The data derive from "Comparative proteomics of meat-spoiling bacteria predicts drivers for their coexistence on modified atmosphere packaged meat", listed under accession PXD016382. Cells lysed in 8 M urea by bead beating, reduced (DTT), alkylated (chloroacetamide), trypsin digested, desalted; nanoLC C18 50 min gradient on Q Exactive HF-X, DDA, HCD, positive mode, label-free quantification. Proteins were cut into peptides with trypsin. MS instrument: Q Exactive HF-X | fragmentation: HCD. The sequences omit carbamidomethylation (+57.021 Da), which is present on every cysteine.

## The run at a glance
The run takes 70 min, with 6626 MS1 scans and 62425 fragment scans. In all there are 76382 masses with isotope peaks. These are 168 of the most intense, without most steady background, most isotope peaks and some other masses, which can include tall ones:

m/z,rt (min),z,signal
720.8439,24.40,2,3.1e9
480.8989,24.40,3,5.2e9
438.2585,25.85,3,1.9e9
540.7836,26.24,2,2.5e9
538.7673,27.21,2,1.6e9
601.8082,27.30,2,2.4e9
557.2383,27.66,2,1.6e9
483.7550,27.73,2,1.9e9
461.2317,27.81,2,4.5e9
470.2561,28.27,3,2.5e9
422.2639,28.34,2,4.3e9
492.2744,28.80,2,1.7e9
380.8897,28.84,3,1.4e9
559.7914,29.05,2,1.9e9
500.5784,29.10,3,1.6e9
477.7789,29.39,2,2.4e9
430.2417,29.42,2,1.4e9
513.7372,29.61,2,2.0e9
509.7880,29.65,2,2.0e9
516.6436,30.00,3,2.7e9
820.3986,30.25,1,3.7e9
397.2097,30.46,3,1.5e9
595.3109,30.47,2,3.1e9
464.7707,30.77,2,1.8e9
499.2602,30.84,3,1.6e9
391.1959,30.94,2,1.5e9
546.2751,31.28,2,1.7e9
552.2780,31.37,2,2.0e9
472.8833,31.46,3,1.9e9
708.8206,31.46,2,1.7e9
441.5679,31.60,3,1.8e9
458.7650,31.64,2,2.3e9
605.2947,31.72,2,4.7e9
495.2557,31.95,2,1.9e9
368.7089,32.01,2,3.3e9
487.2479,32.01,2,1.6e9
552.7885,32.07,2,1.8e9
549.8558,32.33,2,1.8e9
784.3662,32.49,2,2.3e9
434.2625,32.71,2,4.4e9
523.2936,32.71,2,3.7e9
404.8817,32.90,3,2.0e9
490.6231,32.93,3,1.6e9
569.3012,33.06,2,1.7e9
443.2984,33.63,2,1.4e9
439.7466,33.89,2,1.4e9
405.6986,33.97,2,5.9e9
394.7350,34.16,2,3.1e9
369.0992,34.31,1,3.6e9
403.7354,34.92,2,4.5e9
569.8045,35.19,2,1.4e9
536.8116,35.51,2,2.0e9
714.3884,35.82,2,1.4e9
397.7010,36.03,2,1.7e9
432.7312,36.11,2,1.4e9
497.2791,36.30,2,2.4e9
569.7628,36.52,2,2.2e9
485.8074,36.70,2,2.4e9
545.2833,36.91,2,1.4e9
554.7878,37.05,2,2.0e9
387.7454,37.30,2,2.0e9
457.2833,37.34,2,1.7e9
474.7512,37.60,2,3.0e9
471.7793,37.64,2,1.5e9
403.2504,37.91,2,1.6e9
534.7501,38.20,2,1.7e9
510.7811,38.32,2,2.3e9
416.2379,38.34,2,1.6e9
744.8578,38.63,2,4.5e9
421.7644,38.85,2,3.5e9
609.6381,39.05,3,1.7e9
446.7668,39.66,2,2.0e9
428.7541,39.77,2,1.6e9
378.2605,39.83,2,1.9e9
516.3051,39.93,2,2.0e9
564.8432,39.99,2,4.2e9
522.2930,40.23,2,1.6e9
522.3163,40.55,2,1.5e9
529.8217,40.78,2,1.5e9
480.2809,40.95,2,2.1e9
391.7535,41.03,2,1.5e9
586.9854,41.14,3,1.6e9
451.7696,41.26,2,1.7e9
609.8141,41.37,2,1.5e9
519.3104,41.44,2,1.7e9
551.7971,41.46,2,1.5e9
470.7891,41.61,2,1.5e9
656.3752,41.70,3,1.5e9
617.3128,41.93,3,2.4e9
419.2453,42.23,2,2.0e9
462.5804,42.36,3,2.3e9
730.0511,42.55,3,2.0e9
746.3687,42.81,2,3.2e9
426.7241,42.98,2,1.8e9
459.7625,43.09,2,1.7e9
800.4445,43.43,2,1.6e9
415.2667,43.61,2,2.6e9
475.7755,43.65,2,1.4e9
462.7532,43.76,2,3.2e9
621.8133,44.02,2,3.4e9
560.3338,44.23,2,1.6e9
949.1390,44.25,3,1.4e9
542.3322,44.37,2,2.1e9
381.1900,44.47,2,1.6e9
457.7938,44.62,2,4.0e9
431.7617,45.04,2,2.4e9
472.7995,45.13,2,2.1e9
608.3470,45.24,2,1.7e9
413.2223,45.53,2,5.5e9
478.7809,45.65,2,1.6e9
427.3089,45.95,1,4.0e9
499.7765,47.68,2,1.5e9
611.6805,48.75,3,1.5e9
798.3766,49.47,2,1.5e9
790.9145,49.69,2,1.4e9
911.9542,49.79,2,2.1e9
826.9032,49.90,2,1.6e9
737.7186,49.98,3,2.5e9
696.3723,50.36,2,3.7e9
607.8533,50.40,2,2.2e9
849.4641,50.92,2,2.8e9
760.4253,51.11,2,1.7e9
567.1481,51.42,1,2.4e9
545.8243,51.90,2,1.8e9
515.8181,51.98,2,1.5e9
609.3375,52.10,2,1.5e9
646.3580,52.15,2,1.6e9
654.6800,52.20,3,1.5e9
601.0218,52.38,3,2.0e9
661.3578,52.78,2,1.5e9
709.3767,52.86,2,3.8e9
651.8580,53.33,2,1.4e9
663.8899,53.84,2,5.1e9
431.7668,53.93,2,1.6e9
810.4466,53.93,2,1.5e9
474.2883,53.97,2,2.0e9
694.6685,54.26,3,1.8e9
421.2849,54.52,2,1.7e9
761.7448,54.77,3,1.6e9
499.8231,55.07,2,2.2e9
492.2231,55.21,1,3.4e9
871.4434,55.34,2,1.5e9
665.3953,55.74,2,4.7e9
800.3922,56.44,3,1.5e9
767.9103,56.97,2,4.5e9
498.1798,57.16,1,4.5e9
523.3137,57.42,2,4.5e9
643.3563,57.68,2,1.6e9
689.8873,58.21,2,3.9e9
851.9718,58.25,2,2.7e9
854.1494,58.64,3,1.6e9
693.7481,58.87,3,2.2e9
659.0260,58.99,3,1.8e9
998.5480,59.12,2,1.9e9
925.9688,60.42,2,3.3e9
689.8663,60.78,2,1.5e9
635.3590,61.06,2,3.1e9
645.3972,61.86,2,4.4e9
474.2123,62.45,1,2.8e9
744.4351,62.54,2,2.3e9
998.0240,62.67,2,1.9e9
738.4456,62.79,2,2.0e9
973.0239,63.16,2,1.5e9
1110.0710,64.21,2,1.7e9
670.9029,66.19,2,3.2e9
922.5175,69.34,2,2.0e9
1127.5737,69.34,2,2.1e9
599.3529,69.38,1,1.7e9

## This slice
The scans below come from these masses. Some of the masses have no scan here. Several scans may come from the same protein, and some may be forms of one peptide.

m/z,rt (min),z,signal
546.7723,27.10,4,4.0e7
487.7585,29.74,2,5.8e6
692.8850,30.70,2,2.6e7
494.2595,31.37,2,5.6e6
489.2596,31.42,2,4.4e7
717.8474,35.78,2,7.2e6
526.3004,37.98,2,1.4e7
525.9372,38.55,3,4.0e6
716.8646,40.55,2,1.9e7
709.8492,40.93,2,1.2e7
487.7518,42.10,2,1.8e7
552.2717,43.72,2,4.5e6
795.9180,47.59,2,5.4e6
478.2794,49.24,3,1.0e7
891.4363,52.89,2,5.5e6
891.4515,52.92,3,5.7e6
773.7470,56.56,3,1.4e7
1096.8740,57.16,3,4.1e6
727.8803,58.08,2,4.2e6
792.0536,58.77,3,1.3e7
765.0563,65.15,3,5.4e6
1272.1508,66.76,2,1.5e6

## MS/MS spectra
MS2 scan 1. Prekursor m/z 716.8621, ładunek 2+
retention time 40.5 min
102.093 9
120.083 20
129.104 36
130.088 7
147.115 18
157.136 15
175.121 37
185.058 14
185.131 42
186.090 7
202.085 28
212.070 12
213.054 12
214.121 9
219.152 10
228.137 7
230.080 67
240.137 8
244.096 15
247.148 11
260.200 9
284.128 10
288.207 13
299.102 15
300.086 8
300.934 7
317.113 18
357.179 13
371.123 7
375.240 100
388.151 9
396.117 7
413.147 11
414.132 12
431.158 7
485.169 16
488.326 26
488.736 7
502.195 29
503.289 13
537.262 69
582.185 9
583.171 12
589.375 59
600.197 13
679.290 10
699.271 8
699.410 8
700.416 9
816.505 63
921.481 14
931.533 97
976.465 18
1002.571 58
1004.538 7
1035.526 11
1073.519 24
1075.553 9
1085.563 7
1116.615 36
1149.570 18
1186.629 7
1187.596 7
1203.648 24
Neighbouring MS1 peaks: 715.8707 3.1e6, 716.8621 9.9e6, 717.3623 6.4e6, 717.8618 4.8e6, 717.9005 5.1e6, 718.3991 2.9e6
Assignments: 175.121 is y1 +R, 288.207 is y2 +I, 375.240 is y3 +S, 488.326 is y4 +I, 589.375 is y5 +T, 816.505 is y7 +VQ, 931.533 is y8 +D, 1002.571 is y9 +A, 1116.615 is y10 +N, 1203.648 is y11 +S, 230.080 is b2 +DN, 317.113 is b3 +S, 431.158 is b4 +N, 502.195 is b5 +A, 1186.629 is y11-17, 212.070 is b2-18, 213.054 is b2-17, 299.102 is b3-18, 300.086 is b3-17, 413.147 is b4-18, 414.132 is b4-17, 485.169 is b5-17, 600.197 is b6-17, 699.271 is b7-17, 202.085 is a2, 186.090 is internal NA, 228.137 is internal VQ, 388.151 is internal SNAD
Leading candidate: DNSNADVQTISIR
ID confidence: very strong
Source protein: N-acetylmuramoyl-L-alanine amidase (RAK27_05010, A0AAW9JZD9)

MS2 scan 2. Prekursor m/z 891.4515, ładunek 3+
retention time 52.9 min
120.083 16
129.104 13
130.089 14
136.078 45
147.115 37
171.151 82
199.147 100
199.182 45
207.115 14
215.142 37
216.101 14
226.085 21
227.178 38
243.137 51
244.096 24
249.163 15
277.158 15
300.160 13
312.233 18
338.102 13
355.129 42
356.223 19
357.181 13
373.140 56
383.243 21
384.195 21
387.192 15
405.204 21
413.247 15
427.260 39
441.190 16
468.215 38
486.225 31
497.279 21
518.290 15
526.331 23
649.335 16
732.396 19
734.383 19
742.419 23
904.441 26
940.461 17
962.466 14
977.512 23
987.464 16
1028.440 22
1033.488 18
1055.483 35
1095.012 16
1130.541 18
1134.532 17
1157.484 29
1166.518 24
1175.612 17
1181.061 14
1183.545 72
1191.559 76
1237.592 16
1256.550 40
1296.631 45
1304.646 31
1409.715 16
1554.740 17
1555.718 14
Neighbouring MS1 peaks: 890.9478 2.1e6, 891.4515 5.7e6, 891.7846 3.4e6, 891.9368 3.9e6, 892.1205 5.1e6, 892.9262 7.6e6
Assignments: 147.115 is y1 +K, 383.243 is y3 +HV, 732.396 is y5 +WY, 904.441 is y7 +GD, 1033.488 is y8 +E, 1134.532 is y9 +T, 1191.559 is y10 +G, 1304.646 is y11 +I, 1554.740 is y13 +SY, 987.464 is y17^2+, 1095.012 is y19^2+ +SQ, 1130.541 is y20^2+ +A, 1181.061 is y21^2+ +T, 1237.592 is y22^2+ +L, 199.147 is b2 +VV, 312.233 is b3 +L, 129.104 is y1-18, 130.089 is y1-17, 171.151 is a2, 120.083 is imm. F, 136.078 is imm. Y
Leading candidate: VVLTASQGQSFSYIGTEGDWYHVK
ID confidence: very strong
Source protein: N-acetylmuramoyl-L-alanine amidase (RAK27_05010, A0AAW9JZD9)
Probably mixed in: ENELIQDYQMIEEK [z=2] - 244.096 is b2, 373.140 is b3, 405.204 is y3, 486.225 is b4, 518.290 is y4, 649.335 is y5, 940.461 is y7, 1055.483 is y8, 1183.545 is y9, 1296.631 is y10, 1409.715 is y11

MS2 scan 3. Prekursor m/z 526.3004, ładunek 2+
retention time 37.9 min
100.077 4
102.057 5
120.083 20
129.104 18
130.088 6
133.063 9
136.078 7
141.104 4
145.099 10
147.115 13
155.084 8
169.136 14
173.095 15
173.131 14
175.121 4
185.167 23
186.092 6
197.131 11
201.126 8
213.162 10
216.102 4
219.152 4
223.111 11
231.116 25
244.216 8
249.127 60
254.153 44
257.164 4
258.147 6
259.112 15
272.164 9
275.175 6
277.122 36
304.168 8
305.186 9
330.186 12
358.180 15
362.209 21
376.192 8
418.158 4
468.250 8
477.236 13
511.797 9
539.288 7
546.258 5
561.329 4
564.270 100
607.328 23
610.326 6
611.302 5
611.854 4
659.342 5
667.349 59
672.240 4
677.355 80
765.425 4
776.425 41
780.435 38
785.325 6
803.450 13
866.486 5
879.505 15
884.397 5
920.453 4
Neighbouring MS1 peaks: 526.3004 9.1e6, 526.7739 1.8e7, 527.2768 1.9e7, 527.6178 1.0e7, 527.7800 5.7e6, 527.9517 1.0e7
Assignments: no ion series assigned
Leading candidate: unknown

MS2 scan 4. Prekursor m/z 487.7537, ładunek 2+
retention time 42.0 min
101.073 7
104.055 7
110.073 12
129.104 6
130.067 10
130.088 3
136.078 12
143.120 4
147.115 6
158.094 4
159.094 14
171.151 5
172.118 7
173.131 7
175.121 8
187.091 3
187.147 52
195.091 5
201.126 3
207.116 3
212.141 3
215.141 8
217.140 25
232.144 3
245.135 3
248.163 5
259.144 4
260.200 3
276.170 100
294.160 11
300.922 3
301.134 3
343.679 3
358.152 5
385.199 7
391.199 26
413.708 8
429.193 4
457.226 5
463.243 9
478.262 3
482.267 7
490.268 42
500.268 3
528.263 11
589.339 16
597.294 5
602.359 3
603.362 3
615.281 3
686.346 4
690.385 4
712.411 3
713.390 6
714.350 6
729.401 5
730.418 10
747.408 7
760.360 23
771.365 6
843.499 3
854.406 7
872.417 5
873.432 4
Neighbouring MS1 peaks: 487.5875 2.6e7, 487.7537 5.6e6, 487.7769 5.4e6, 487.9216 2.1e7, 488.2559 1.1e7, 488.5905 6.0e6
Assignments: 147.115 is y1 +K, 248.163 is y2 +T, 482.267 is y4 +SF, 597.294 is y5 +D, 760.360 is y6 +Y, 215.141 is b2 +TL, 129.104 is y1-18, 130.088 is y1-17, 187.147 is a2, 136.078 is imm. Y
Leading candidate: TLYDSFTK
ID confidence: very strong
Source protein: Replication initiation control protein YabA (yabA, A0AAW9K5B2)
Probably mixed in: VGHYAWGTVVDTR [z=3] - 175.121 is y1, 276.170 is y2, 294.160 is b3, 391.199 is y3, 457.226 is b4, 490.268 is y4, 528.263 is b5, 589.339 is y5, 690.385 is y6, 747.408 is y7, 771.365 is b7, 872.417 is b8

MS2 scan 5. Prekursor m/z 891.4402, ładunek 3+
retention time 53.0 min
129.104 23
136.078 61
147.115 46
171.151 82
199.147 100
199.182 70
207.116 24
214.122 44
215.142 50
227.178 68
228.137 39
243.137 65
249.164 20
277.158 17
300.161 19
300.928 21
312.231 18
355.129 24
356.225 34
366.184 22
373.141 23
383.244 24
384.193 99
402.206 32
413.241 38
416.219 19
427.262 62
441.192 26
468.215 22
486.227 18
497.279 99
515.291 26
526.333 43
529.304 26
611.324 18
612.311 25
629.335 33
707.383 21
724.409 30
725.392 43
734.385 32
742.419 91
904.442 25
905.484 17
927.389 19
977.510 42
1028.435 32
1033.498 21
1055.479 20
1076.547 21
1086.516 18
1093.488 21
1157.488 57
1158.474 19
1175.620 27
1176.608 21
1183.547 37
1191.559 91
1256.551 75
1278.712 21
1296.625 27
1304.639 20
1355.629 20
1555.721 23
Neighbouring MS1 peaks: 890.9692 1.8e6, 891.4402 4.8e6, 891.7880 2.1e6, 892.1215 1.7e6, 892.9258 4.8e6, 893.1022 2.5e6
The same precursor as scan 2 and at about the same time. The peaks in common include scan 2's b2, b3, y1, y3, y7, y8, y10 and y11.
Assignments: 147.115 is y1 +K, 383.244 is y3 +HV, 904.442 is y7, 1033.498 is y8 +E, 1191.559 is y10 +GT, 1304.639 is y11 +I, 199.147 is b2 +VV, 312.231 is b3 +L, 129.104 is y1-18, 1086.516 is y19-17^2+, 171.151 is a2, 136.078 is imm. Y
Leading candidate: VVLTASQGQSFSYIGTEGDWYHVK
ID confidence: strong
Source protein: N-acetylmuramoyl-L-alanine amidase (RAK27_05010, A0AAW9JZD9)

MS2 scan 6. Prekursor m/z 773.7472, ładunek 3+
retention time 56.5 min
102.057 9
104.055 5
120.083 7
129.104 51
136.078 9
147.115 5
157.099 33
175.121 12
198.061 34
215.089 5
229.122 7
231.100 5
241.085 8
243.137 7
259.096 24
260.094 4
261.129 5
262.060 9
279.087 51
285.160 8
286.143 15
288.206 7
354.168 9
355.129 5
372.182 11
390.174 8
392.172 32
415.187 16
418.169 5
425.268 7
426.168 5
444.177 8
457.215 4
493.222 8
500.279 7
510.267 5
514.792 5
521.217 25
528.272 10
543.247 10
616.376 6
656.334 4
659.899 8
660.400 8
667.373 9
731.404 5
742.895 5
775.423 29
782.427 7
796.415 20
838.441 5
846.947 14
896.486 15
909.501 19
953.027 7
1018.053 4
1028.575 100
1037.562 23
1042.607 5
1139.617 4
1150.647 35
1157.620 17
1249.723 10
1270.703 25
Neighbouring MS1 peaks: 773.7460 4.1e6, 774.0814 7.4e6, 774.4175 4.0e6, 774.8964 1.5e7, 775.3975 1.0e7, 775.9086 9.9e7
Assignments: 175.121 is y1 +R, 288.206 is y2 +L, 425.268 is y3 +H, 667.373 is y5 +NQ, 796.415 is y6 +E, 909.501 is y7 +I, 1037.562 is y8 +Q, 1150.647 is y9 +L, 1249.723 is y10 +V, 782.427 is y13^2+ +ENA, 846.947 is y14^2+ +E, 896.486 is y15^2+ +V, 953.027 is y16^2+ +L, 157.099 is b2 +GV, 286.143 is b3 +E, 415.187 is b4 +E, 528.272 is b5 +L, 838.441 is y14-17^2+, 510.267 is b5-18, 129.104 is a2, 500.279 is a5, 285.160 is internal NAV, 354.168 is internal EEL-18, 372.182 is internal EEL, 444.177 is internal EENA, 102.057 is imm. E
Leading candidate: GVEELVEENAVLQIENQHLR
ID confidence: very strong
Source protein: Replication initiation control protein YabA (yabA, A0AAW9K5B2)

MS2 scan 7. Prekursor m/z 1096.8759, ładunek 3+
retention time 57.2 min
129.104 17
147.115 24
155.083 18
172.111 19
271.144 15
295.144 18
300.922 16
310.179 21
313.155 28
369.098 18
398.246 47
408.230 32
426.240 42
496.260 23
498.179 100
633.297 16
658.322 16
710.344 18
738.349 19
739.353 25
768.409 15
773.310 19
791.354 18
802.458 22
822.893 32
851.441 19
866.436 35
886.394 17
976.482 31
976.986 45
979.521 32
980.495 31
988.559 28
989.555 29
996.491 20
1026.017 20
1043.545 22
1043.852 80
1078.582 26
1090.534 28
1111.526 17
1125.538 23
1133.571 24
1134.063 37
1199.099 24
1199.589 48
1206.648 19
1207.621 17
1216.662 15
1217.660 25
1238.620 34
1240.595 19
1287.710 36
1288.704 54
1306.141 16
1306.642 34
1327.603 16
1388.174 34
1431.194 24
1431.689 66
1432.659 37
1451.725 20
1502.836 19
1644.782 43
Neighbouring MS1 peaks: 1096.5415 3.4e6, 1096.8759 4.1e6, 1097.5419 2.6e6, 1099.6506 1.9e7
Assignments: 147.115 is y1 +K, 310.179 is y2 +Y, 496.260 is y3 +W, 739.353 is y5 +NE, 996.491 is y7 +EK, 1125.538 is y8 +E, 1238.620 is y9 +L, 1451.725 is y11 +NV, 976.482 is y17^2+, 1026.017 is y18^2+ +V, 1133.571 is y20^2+ +SQ, 1199.099 is y21^2+ +M, 1306.141 is y23^2+ +DV, 1431.194 is y25^2+ +SY, 313.155 is b4, 426.240 is b5 +L, 791.354 is b8 +SYD, 129.104 is y1-18, 295.144 is b4-18, 408.230 is b5-18, 658.322 is b7-18, 398.246 is a5, 1090.534 is precursor-17^3+, 633.297 is internal PGLSYD, 976.986 is y17^2+ M+1, 1134.063 is y20^2+ M+1, 1306.642 is y23^2+ M+1, 1431.689 is y25^2+ M+1
Leading candidate: TGPGLSYDVMSQVGAGDTVNVLEEKNEWYK at M+2
ID confidence: moderate
Could also be: TGPGLSYDVMSQ[Deamidated]VGAGDTVNVLEEKNEWYK at M+1 [very weak]
The extra dalton could be deamidation or an isotope peak.
Source protein: N-acetylmuramoyl-L-alanine amidase (RAK27_05010, A0AAW9JZD9)

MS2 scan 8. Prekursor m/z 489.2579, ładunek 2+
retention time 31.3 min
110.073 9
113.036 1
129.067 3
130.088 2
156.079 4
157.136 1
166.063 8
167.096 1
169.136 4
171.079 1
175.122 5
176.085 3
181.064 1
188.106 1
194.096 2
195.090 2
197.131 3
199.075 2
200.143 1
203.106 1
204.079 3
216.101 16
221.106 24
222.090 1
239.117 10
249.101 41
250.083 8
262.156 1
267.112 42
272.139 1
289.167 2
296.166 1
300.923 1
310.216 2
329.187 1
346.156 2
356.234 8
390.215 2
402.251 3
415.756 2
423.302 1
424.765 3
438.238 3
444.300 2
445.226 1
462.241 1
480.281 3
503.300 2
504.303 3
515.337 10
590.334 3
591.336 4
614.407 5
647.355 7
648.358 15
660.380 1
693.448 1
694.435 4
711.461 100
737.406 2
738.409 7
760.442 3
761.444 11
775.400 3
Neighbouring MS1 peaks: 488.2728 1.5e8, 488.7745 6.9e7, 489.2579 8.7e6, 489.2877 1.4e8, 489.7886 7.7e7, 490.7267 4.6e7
Assignments: 175.122 is y1 +R, 444.300 is y4 +VGL, 660.380 is y6 +TD, 775.400 is y7 +D, 203.106 is b2 +TT
Leading candidate: TTDTDVGLR
ID confidence: strong
Source protein: N-acetylmuramoyl-L-alanine amidase (RAK27_05010, A0AAW9JZD9)
Probably mixed in: TNLGSIQSR [z=2] - 216.101 is b2, 262.156 is y2, 329.187 is b3, 390.215 is y3, 503.300 is y4, 590.334 is y5, 647.355 is y6, 760.442 is y7

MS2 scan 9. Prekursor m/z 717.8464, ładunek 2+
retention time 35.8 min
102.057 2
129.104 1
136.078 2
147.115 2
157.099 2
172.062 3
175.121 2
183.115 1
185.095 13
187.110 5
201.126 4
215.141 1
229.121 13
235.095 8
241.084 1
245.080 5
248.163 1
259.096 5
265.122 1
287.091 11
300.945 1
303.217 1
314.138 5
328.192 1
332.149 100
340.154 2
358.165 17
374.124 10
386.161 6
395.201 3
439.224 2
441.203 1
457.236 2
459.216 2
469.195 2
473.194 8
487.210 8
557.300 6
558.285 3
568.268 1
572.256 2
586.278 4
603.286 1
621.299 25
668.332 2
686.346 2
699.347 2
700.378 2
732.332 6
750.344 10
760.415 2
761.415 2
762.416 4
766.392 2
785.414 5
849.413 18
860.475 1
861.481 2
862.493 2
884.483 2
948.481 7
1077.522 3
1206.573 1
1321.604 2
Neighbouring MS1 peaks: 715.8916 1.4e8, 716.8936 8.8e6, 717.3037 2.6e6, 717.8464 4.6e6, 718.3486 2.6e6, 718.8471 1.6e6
Assignments: 147.115 is y1 +K, 248.163 is y2 +T, 395.201 is y3 +M[Oxidation], 621.299 is y5 +PE, 750.344 is y6 +E, 849.413 is y7 +V, 948.481 is y8 +V, 1077.522 is y9 +E, 1206.573 is y10 +E, 1321.604 is y11 +D, 229.121 is b2 +ID, 358.165 is b3 +E, 487.210 is b4 +E, 586.278 is b5 +V, 129.104 is y1-18, 557.300 is y5-64, 603.286 is y5-18, 686.346 is y6-64, 732.332 is y6-18, 785.414 is y7-64, 884.483 is y8-64, 340.154 is b3-18, 469.195 is b4-18, 568.268 is b5-18, 201.126 is a2, 459.216 is a4, 558.285 is a5, 328.192 is internal EVV, 374.124 is internal DEE, 457.236 is internal EEVV, 473.194 is internal DEEV, 102.057 is imm. E
Leading candidate: IDEEVVEPEM[Oxidation]TK
ID confidence: very strong
Source protein: Replication initiation control protein YabA (yabA, A0AAW9K5B2)

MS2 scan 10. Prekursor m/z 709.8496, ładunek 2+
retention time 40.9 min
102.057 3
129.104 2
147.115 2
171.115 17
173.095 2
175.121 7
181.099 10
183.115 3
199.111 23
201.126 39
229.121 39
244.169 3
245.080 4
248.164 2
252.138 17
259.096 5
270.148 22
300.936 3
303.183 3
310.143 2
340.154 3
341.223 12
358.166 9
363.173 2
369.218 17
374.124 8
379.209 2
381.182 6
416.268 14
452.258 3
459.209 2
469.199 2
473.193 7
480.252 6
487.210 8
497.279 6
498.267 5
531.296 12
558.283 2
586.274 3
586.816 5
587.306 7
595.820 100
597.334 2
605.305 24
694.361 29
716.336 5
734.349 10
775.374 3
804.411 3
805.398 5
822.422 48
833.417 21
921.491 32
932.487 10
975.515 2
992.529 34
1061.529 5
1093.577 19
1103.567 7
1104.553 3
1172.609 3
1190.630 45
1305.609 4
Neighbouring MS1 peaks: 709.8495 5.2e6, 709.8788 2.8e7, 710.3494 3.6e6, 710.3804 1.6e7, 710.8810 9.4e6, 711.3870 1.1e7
Against scan 9, the neutral mass is about 15.99 Da lighter. Recurring here: scan 9's b2, b3, b4, b5, y1 and y2. Shifted by that mass: that scan's y3 to 379.209, y5 to 605.305, y6 to 734.349, y7 to 833.417, y8 to 932.487.
Assignments: 147.115 is y1 +K, 248.164 is y2 +T, 379.209 is y3 +M, 605.305 is y5 +PE, 734.349 is y6 +E, 833.417 is y7 +V, 932.487 is y8 +V, 1061.529 is y9 +E, 1305.609 is y11 +DE, 229.121 is b2 +ID, 358.166 is b3 +E, 487.210 is b4 +E, 586.274 is b5 +V, 129.104 is y1-18, 716.336 is y6-18, 340.154 is b3-18, 469.199 is b4-18, 201.126 is a2, 558.283 is a5, 374.124 is internal DEE, 473.193 is internal DEEV, 102.057 is imm. E
Leading candidate: IDEEVVEPEMTK
ID confidence: very strong
Source protein: Replication initiation control protein YabA (yabA, A0AAW9K5B2)
Probably mixed in: VEPTAVQYDLQR [z=2] - 175.121 is y1, 303.183 is y2, 416.268 is y3, 531.296 is y4, 597.334 is b6, 694.361 is y5, 822.422 is y6, 921.491 is y7, 992.529 is y8, 1093.577 is y9, 1190.630 is y10

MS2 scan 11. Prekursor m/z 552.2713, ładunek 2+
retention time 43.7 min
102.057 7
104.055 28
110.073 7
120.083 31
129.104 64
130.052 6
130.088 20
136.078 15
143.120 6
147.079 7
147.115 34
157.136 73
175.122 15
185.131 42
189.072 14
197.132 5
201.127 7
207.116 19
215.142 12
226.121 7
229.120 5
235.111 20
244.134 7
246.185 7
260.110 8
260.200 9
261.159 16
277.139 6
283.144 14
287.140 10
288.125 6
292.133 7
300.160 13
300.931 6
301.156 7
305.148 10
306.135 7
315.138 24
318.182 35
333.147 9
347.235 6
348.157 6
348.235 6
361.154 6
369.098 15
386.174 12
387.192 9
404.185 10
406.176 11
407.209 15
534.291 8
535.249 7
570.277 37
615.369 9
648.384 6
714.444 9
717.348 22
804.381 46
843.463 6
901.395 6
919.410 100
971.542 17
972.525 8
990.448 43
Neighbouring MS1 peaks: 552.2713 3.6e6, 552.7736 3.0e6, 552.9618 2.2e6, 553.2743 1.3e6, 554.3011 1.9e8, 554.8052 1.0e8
Assignments: 175.122 is y1 +R, 407.209 is y3 +MT, 570.277 is y4 +Y, 717.348 is y5 +F, 804.381 is y6 +S, 919.410 is y7 +D, 990.448 is y8 +A, 185.131 is b2 +LA, 300.160 is b3 +D, 387.192 is b4 +S, 901.395 is y7-18, 157.136 is a2, 207.116 is internal SF-28, 235.111 is internal SF, 104.055 is imm. M, 120.083 is imm. F, 136.078 is imm. Y
Leading candidate: LADSFYMTR
ID confidence: very strong
Source protein: MarR family transcriptional regulator (RAK27_12040, A0AAW9JRL5)

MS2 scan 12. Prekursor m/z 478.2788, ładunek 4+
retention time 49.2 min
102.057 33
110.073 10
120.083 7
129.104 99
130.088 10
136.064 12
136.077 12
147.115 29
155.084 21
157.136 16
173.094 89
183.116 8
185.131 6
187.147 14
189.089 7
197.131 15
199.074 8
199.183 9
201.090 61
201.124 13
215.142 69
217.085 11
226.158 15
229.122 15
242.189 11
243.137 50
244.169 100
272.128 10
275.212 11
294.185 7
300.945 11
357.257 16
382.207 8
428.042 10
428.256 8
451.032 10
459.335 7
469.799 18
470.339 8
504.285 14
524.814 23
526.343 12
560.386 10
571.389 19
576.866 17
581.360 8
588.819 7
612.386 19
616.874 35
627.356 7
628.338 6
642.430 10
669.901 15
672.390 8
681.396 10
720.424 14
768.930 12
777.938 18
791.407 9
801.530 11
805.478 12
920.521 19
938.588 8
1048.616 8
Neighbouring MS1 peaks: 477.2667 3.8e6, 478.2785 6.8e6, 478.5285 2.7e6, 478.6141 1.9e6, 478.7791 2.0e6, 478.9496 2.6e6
Assignments: 147.115 is y1 +K, 275.212 is y2 +K, 459.335 is y4 +AL, 560.386 is y5 +T, 801.530 is y7 +QI, 938.588 is y8 +H, 469.799 is y8^2+, 526.343 is y9^2+ +L, 576.866 is y10^2+ +T, 612.386 is y11^2+ +A, 669.901 is y12^2+ +D, 720.424 is y13^2+ +T, 777.938 is y14^2+ +D, 243.137 is b2 +LE, 129.104 is y1-18, 130.088 is y1-17, 768.930 is y14-18^2+, 215.142 is a2, 102.057 is imm. E, 110.073 is imm. H
Leading candidate: LELDTDATLHQITALKK
ID confidence: very strong
Source protein: Replication initiation control protein YabA (yabA, A0AAW9K5B2)
Probably mixed in: AEALKDYATLLPK [z=3] - 201.090 is b2, 244.169 is y2, 272.128 is b3, 357.257 is y3, 470.339 is y4, 571.389 is y5, 628.338 is b6, 642.430 is y6, 791.407 is b7, 920.521 is y8, 1048.616 is y9

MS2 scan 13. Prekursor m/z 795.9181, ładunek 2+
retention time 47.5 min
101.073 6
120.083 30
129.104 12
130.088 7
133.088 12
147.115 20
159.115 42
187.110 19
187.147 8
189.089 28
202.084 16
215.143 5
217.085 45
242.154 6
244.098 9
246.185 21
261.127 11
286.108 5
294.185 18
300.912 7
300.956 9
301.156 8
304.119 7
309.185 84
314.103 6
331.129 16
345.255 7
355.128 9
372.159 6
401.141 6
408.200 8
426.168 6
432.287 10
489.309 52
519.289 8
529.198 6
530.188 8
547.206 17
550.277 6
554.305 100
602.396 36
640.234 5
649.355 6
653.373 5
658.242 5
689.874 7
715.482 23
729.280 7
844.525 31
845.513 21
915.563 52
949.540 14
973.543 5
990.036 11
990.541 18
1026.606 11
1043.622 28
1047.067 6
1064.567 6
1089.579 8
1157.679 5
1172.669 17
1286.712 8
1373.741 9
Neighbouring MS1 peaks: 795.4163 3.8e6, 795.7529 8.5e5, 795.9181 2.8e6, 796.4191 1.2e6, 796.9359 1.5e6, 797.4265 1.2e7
Assignments: 147.115 is y1 +K, 246.185 is y2 +V, 345.255 is y3 +V, 432.287 is y4 +S, 489.309 is y5 +G, 602.396 is y6 +I, 715.482 is y7 +I, 844.525 is y8 +E, 915.563 is y9 +A, 1043.622 is y10 +Q, 1172.669 is y11 +E, 1286.712 is y12 +N, 1373.741 is y13 +S, 217.085 is b2 +SE, 304.119 is b3 +S, 547.206 is b5 +NE, 129.104 is y1-18, 130.088 is y1-17, 1026.606 is y10-17, 286.108 is b3-18, 529.198 is b5-18, 658.242 is b6-17, 729.280 is b7-17, 189.089 is a2, 159.115 is internal SV-28, 187.110 is internal SV, 202.084 is internal SN, 244.098 is internal NE, 331.129 is internal ESN, 372.159 is internal NEQ, 101.073 is imm. Q
Leading candidate: SESNEQAEIIGSVVK at M+1
ID confidence: very strong
Source protein: N-acetylmuramoyl-L-alanine amidase (RAK27_05010, A0AAW9JZD9)

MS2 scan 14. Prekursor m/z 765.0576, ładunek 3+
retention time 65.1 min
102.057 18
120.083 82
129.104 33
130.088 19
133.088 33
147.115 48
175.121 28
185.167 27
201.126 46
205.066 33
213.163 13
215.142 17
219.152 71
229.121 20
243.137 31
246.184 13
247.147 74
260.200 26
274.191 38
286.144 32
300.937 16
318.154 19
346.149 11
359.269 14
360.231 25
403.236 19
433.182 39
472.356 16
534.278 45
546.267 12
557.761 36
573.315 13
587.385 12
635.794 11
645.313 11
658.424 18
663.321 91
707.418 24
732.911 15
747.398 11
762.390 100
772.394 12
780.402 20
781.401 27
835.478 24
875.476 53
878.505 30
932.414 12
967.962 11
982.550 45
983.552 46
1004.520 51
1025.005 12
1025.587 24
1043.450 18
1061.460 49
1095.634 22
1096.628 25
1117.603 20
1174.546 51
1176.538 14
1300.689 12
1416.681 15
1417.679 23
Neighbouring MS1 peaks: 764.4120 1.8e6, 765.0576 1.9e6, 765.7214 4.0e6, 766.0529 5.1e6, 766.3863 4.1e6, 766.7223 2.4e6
Assignments: no ion series assigned
Leading candidate: unassigned

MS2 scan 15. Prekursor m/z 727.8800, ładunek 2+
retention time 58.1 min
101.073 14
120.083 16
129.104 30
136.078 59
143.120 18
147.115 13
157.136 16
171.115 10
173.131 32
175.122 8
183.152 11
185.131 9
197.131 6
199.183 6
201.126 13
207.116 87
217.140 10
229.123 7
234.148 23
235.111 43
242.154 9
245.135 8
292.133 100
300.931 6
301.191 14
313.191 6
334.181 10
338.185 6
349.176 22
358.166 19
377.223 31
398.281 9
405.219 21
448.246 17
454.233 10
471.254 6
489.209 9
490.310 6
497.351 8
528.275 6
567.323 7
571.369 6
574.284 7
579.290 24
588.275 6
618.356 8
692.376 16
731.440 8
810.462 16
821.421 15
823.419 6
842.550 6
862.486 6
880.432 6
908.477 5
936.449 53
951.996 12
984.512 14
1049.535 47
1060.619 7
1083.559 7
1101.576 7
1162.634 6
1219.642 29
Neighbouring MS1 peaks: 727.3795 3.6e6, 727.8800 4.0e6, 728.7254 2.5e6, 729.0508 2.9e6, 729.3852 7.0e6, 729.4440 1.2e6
Assignments: no ion series assigned
Leading candidate: unassigned

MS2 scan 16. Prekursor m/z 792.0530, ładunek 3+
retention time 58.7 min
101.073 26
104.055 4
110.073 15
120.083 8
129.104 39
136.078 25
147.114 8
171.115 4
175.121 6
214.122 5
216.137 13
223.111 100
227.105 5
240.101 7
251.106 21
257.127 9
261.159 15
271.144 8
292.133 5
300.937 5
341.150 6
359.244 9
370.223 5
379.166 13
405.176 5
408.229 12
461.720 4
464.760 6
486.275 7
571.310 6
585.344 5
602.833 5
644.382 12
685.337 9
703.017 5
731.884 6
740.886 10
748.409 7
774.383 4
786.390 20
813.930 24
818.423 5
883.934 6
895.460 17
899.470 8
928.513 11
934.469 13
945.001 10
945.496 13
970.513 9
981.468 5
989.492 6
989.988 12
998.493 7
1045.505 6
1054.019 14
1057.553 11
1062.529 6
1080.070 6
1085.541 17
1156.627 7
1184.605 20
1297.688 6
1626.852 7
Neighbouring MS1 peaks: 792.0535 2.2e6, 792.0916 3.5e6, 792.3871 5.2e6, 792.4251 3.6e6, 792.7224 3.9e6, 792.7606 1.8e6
Assignments: 147.114 is y1 +K, 261.159 is y2 +N, 408.229 is y3 +F, 685.337 is y5 +NY, 786.390 is y6 +T, 899.470 is y7 +L, 970.513 is y8 +A, 1085.541 is y9 +D, 1184.605 is y10 +V, 1297.688 is y11 +I, 818.423 is y14^2+ +SNH, 883.934 is y15^2+ +M, 934.469 is y16^2+ +T, 998.493 is y17^2+ +Q, 1062.529 is y18^2+ +Q, 251.106 is b2 +SY, 379.166 is b3 +Q, 129.104 is y1-18, 989.492 is y17-18^2+, 989.988 is y17-17^2+, 1054.019 is y18-17^2+, 223.111 is a2, 257.127 is internal QQ, 292.133 is internal YQ, 101.073 is imm. Q, 104.055 is imm. M, 110.073 is imm. H, 120.083 is imm. F, 136.078 is imm. Y
Leading candidate: SYQQTMSNHIVDALTNYFNK
ID confidence: very strong
Source protein: N-acetylmuramoyl-L-alanine amidase (RAK27_05010, A0AAW9JZD9)

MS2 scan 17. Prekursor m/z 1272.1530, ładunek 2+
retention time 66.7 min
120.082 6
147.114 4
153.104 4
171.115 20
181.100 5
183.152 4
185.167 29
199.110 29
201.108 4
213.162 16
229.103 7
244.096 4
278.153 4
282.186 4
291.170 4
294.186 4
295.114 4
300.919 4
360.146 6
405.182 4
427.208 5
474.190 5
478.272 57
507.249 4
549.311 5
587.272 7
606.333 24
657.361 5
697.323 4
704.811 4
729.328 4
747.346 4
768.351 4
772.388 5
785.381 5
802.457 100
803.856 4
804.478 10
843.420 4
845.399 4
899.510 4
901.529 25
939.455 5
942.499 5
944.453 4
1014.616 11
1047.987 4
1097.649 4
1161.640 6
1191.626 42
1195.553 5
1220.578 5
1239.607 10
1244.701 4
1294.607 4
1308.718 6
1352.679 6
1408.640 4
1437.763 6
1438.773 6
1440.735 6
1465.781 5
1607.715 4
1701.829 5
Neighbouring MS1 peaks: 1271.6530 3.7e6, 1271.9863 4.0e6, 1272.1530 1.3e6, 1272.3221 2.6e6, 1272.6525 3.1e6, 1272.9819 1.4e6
Assignments: no ion series assigned
Leading candidate: not identified

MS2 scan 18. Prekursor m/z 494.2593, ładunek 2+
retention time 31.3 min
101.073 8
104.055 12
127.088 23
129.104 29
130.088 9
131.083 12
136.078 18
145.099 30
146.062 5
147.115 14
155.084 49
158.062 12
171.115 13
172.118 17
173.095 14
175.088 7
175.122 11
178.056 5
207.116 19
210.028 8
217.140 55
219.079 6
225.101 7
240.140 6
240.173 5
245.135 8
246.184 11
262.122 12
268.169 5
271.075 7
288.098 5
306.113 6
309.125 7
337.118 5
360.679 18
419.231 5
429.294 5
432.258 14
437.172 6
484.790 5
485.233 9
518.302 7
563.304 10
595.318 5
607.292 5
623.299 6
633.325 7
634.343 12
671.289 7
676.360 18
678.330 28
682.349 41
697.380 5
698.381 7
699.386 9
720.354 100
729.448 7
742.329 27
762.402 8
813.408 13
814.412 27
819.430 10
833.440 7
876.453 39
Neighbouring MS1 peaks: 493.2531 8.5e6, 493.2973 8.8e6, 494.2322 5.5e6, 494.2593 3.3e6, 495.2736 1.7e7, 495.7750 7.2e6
Assignments: 175.122 is y1 +R, 623.299 is y5, 720.354 is y6 +P, 360.679 is y6^2+, 833.440 is y7 +L, 155.084 is b2 +GP, 268.169 is b3 +L, 813.408 is b8, 127.088 is a2, 240.173 is a3, 136.078 is imm. Y
Leading candidate: GPLPNNGYR
ID confidence: strong
Source protein: N-acetylmuramoyl-L-alanine amidase (RAK27_05010, A0AAW9JZD9)

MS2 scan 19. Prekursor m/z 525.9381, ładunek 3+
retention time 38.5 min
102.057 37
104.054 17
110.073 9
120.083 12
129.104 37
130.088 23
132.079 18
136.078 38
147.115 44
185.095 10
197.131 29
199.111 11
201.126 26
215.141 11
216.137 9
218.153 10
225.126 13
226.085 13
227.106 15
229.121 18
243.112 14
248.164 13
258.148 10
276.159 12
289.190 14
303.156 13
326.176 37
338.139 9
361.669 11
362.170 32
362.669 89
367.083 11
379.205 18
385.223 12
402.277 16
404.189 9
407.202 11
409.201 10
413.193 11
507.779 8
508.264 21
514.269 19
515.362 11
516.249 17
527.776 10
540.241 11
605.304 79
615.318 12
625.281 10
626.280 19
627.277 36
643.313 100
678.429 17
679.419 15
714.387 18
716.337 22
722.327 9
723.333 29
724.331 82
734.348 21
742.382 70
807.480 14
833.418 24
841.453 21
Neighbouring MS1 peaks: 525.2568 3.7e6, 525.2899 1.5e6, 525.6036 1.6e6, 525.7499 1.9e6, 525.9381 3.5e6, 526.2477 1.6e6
Assignments: 147.115 is y1 +K, 248.164 is y2 +T, 379.205 is y3 +M, 605.304 is y5 +PE, 303.156 is y5^2+, 734.348 is y6 +E, 833.418 is y7 +V, 385.223 is b3 +RID, 514.269 is b4 +E, 643.313 is b5 +E, 742.382 is b6 +V, 841.453 is b7 +V, 129.104 is y1-18, 130.088 is y1-17, 716.337 is y6-18, 626.280 is b5-17, 615.318 is a5, 714.387 is a6, 326.176 is internal VEP, 102.057 is imm. E, 104.054 is imm. M
Leading candidate: RIDEEVVEPEMTK at M+1
ID confidence: very strong
Source protein: Replication initiation control protein YabA (yabA, A0AAW9K5B2)

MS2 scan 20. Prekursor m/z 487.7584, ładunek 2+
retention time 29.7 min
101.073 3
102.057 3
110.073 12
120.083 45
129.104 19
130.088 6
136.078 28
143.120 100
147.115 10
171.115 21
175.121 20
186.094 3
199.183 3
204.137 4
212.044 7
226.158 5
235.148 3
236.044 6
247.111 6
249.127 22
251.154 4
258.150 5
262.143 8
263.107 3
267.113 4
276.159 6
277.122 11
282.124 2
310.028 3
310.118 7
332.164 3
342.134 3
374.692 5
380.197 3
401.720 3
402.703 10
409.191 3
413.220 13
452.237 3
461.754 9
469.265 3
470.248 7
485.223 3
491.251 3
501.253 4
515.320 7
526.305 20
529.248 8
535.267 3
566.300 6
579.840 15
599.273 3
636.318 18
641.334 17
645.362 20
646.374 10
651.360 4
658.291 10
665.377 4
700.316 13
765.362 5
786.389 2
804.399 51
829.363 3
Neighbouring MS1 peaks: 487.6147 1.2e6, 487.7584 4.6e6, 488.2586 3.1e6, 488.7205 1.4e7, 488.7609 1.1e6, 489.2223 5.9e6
Assignments: 147.115 is y1 +K, 276.159 is y2 +E, 413.220 is y3 +H, 526.305 is y4 +I, 641.334 is y5 +D, 804.399 is y6 +Y, 402.703 is y6^2+, 452.237 is y7^2+ +V, 171.115 is b2 +AV, 129.104 is y1-18, 130.088 is y1-17, 258.150 is y2-18, 786.389 is y6-18, 143.120 is a2, 251.154 is internal IH, 267.113 is internal HE, 380.197 is internal IHE, 529.248 is internal YDIH, 102.057 is imm. E, 110.073 is imm. H, 136.078 is imm. Y
Leading candidate: AVYDIHEK
ID confidence: very strong
Source protein: MarR family transcriptional regulator (RAK27_12040, A0AAW9JRL5)

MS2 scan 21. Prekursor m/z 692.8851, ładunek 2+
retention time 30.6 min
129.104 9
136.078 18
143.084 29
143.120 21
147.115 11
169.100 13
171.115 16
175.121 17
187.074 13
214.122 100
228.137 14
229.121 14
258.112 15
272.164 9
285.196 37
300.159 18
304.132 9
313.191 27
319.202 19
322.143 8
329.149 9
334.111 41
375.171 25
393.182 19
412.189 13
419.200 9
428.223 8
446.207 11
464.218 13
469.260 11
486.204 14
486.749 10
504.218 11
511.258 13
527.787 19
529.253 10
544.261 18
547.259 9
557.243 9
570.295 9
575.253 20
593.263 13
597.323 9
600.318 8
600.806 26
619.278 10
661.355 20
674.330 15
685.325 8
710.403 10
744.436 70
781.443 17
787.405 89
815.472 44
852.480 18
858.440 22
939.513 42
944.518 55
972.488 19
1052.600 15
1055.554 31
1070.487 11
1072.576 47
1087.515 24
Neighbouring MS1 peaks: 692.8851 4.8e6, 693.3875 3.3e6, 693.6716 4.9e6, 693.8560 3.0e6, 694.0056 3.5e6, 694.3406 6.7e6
Assignments: 147.115 is y1 +K, 319.202 is y3 +AT, 744.436 is y7, 815.472 is y8 +A, 944.518 is y9 +E, 1072.576 is y10 +Q, 143.084 is b2 +AA, 214.122 is b3 +A, 313.191 is b4 +V, 570.295 is b6 +QE, 129.104 is y1-18, 1055.554 is y10-17, 527.787 is y10-18^2+, 285.196 is a4, 272.164 is internal TVA, 329.149 is internal QEA, 428.223 is internal AVQE
Leading candidate: AAAVQEAPQTVATK
ID confidence: very strong
Source protein: N-acetylmuramoyl-L-alanine amidase (RAK27_05010, A0AAW9JZD9)
Probably mixed in: GEM[Oxidation]ISAAIQHQGK [z=2] - 187.074 is b2, 334.111 is b3, 469.260 is y4, 597.323 is y5, 710.403 is y6, 781.443 is y7, 852.480 is y8, 939.513 is y9, 1052.600 is y10

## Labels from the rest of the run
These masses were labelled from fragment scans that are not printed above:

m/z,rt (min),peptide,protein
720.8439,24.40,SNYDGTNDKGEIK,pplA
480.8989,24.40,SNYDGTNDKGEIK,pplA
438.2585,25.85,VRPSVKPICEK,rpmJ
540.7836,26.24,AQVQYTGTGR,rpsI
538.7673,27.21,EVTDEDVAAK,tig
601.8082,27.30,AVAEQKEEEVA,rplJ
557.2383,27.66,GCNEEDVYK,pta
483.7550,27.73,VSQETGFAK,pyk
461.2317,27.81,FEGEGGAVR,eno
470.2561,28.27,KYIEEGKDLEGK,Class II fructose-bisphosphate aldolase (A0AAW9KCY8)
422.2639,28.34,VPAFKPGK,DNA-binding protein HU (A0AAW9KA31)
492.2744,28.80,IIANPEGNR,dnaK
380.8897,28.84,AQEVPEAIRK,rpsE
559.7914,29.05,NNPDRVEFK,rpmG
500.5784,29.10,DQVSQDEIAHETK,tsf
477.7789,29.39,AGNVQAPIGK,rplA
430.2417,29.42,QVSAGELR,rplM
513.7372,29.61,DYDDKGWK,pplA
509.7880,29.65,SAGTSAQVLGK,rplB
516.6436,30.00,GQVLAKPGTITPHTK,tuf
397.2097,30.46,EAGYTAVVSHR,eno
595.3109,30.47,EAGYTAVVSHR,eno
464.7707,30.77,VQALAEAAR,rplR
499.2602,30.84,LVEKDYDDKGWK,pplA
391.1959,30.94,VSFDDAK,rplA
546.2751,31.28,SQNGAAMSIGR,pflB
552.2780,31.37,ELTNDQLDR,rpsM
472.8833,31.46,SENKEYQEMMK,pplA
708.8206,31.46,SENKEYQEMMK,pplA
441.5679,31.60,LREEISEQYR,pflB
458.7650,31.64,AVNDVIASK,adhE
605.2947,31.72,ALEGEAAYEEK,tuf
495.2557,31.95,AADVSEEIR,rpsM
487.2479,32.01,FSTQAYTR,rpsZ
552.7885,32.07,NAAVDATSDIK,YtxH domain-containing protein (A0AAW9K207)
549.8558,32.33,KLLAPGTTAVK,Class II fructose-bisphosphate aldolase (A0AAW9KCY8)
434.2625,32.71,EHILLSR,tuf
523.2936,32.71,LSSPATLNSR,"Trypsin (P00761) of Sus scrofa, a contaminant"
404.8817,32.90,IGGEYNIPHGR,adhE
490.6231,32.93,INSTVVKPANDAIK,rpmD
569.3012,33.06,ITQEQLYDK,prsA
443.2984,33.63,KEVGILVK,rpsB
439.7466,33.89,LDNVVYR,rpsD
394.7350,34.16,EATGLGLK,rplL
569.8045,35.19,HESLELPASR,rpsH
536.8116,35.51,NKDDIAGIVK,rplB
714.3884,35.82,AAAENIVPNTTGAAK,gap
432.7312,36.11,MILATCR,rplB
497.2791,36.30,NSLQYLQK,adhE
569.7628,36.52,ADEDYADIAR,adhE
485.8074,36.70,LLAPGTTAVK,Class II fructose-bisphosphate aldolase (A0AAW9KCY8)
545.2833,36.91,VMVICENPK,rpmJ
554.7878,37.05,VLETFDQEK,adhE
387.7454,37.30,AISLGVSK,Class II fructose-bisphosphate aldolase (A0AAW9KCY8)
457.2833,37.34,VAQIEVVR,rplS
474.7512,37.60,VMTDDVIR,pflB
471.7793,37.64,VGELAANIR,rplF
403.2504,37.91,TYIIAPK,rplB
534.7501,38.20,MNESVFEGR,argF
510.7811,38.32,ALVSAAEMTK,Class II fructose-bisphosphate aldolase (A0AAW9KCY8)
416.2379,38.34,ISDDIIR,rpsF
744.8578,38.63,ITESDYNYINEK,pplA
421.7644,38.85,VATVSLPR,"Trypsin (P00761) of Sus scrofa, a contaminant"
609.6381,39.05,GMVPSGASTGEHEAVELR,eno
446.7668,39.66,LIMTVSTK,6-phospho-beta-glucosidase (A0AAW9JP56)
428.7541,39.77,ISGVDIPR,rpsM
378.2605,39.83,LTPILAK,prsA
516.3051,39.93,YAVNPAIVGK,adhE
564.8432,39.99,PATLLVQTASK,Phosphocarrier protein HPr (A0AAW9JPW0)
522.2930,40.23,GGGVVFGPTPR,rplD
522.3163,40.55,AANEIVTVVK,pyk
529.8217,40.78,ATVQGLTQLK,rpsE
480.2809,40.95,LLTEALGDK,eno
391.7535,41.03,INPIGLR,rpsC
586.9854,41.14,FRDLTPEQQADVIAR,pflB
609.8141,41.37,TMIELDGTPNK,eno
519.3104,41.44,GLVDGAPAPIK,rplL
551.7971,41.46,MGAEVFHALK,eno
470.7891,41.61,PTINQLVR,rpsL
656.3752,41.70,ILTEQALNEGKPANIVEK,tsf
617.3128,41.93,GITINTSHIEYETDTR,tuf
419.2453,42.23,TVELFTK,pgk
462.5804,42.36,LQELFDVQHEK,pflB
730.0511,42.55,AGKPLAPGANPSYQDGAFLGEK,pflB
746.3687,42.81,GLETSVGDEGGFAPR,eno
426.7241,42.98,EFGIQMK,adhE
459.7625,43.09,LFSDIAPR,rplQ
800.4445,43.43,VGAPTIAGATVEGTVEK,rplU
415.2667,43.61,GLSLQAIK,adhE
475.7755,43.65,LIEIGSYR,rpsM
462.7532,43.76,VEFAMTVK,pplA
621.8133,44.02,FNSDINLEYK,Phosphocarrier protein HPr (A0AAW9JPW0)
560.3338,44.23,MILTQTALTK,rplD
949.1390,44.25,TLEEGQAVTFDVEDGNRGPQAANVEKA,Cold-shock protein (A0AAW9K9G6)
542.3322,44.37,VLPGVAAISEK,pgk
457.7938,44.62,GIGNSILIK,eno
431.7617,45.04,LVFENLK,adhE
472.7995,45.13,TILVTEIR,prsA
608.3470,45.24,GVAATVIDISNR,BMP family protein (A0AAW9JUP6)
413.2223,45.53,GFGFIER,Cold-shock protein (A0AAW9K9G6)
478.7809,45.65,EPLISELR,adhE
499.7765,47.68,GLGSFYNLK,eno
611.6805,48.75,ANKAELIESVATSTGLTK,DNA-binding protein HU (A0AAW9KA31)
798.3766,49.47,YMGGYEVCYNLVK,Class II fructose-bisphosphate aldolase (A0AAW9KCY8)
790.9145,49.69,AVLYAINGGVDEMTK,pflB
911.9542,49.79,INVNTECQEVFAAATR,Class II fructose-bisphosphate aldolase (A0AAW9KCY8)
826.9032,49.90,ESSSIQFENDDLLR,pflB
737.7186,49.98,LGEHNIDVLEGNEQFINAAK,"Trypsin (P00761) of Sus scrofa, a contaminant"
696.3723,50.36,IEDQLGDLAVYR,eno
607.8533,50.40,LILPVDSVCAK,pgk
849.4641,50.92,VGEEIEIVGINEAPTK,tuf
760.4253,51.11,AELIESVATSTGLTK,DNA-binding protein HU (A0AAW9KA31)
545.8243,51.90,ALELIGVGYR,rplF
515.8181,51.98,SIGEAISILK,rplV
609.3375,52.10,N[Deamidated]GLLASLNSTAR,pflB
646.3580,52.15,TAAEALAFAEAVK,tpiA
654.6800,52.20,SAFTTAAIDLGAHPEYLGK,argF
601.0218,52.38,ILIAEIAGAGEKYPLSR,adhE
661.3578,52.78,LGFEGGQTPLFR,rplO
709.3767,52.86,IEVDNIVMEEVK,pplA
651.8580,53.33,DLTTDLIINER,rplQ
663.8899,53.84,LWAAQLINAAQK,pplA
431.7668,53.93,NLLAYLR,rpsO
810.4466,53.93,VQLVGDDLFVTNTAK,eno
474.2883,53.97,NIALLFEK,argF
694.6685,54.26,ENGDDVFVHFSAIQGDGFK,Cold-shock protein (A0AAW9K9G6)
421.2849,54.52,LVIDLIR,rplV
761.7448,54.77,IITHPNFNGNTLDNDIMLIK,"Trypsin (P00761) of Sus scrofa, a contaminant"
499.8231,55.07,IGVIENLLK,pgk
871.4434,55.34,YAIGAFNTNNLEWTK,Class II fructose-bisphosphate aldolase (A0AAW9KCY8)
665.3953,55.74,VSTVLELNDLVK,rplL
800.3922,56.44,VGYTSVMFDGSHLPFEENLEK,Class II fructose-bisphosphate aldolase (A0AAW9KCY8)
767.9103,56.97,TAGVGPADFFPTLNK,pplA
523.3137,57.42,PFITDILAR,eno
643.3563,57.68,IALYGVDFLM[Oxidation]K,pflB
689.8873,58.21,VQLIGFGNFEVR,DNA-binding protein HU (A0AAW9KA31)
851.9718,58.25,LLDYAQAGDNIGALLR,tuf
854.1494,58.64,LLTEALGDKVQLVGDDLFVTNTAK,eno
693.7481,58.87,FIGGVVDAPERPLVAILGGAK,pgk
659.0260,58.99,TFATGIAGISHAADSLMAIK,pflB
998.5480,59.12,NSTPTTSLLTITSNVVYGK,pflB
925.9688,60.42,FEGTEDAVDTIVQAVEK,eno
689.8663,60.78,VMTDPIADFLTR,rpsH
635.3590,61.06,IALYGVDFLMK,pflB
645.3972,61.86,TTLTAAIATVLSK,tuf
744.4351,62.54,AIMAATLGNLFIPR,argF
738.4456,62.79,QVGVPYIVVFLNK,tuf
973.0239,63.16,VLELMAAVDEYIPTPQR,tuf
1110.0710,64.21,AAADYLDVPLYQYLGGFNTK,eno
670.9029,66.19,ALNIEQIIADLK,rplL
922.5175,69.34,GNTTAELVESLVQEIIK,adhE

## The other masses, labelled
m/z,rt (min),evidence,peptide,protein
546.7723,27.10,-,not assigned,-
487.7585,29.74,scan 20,AVYDIHEK,MarR family transcriptional regulator (A0AAW9JRL5)
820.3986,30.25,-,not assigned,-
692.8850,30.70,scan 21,AAAVQEAPQTVATK,N-acetylmuramoyl-L-alanine amidase (A0AAW9JZD9)
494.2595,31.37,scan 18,GPLPNNGYR,N-acetylmuramoyl-L-alanine amidase (A0AAW9JZD9)
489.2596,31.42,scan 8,TTDTDVGLR,N-acetylmuramoyl-L-alanine amidase (A0AAW9JZD9)
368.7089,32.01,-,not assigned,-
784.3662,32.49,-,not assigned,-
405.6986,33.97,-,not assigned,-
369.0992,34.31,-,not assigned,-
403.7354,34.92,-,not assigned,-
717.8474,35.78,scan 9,IDEEVVEPEM[Oxidation]TK,yabA
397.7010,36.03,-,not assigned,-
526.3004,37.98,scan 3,not assigned,-
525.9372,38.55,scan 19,RIDEEVVEPEMTK at M+1,yabA
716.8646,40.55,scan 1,DNSNADVQTISIR,N-acetylmuramoyl-L-alanine amidase (A0AAW9JZD9)
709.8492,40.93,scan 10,IDEEVVEPEMTK,yabA
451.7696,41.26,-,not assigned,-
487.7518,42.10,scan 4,TLYDSFTK,yabA
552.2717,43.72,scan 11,LADSFYMTR,MarR family transcriptional regulator (A0AAW9JRL5)
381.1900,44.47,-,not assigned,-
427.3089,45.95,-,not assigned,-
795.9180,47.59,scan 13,SESNEQAEIIGSVVK at M+1,N-acetylmuramoyl-L-alanine amidase (A0AAW9JZD9)
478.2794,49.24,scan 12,LELDTDATLHQITALKK,yabA
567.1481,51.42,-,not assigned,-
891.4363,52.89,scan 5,VVLTASQGQSFSYIGTEGDWYHVK,N-acetylmuramoyl-L-alanine amidase (A0AAW9JZD9)
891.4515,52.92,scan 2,VVLTASQGQSFSYIGTEGDWYHVK,N-acetylmuramoyl-L-alanine amidase (A0AAW9JZD9)
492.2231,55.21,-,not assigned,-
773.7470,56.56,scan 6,GVEELVEENAVLQIENQHLR,yabA
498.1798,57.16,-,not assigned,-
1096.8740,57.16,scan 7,TGPGLSYDVMSQVGAGDTVNVLEEKNEWYK at M+2 (uncertain),N-acetylmuramoyl-L-alanine amidase (A0AAW9JZD9)
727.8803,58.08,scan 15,not assigned,-
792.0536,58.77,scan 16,SYQQTMSNHIVDALTNYFNK,N-acetylmuramoyl-L-alanine amidase (A0AAW9JZD9)
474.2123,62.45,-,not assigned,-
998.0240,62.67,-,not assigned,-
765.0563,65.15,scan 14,not assigned,-
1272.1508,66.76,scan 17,not assigned,-
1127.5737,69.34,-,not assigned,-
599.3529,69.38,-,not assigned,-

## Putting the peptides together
- Scans 1, 2, 5, 7, 8, 13, 16, 18 and 21: 8 peptides of N-acetylmuramoyl-L-alanine amidase (RAK27_05010, A0AAW9JZD9). These scans cover residues 49-78, 118-132, 166-192, 208-231, 314-322, 376-384 and 419-438 of its 438 residues.
- Scans 4, 6, 9, 10, 12 and 19: 5 peptides of Replication initiation control protein YabA (yabA, A0AAW9K5B2). These scans cover residues 5-49 and 60-72 of its 115 residues.
- Scans 11 and 20: 2 peptides of MarR family transcriptional regulator (RAK27_12040, A0AAW9JRL5). These scans cover residues 55-63 and 101-108 of its 157 residues.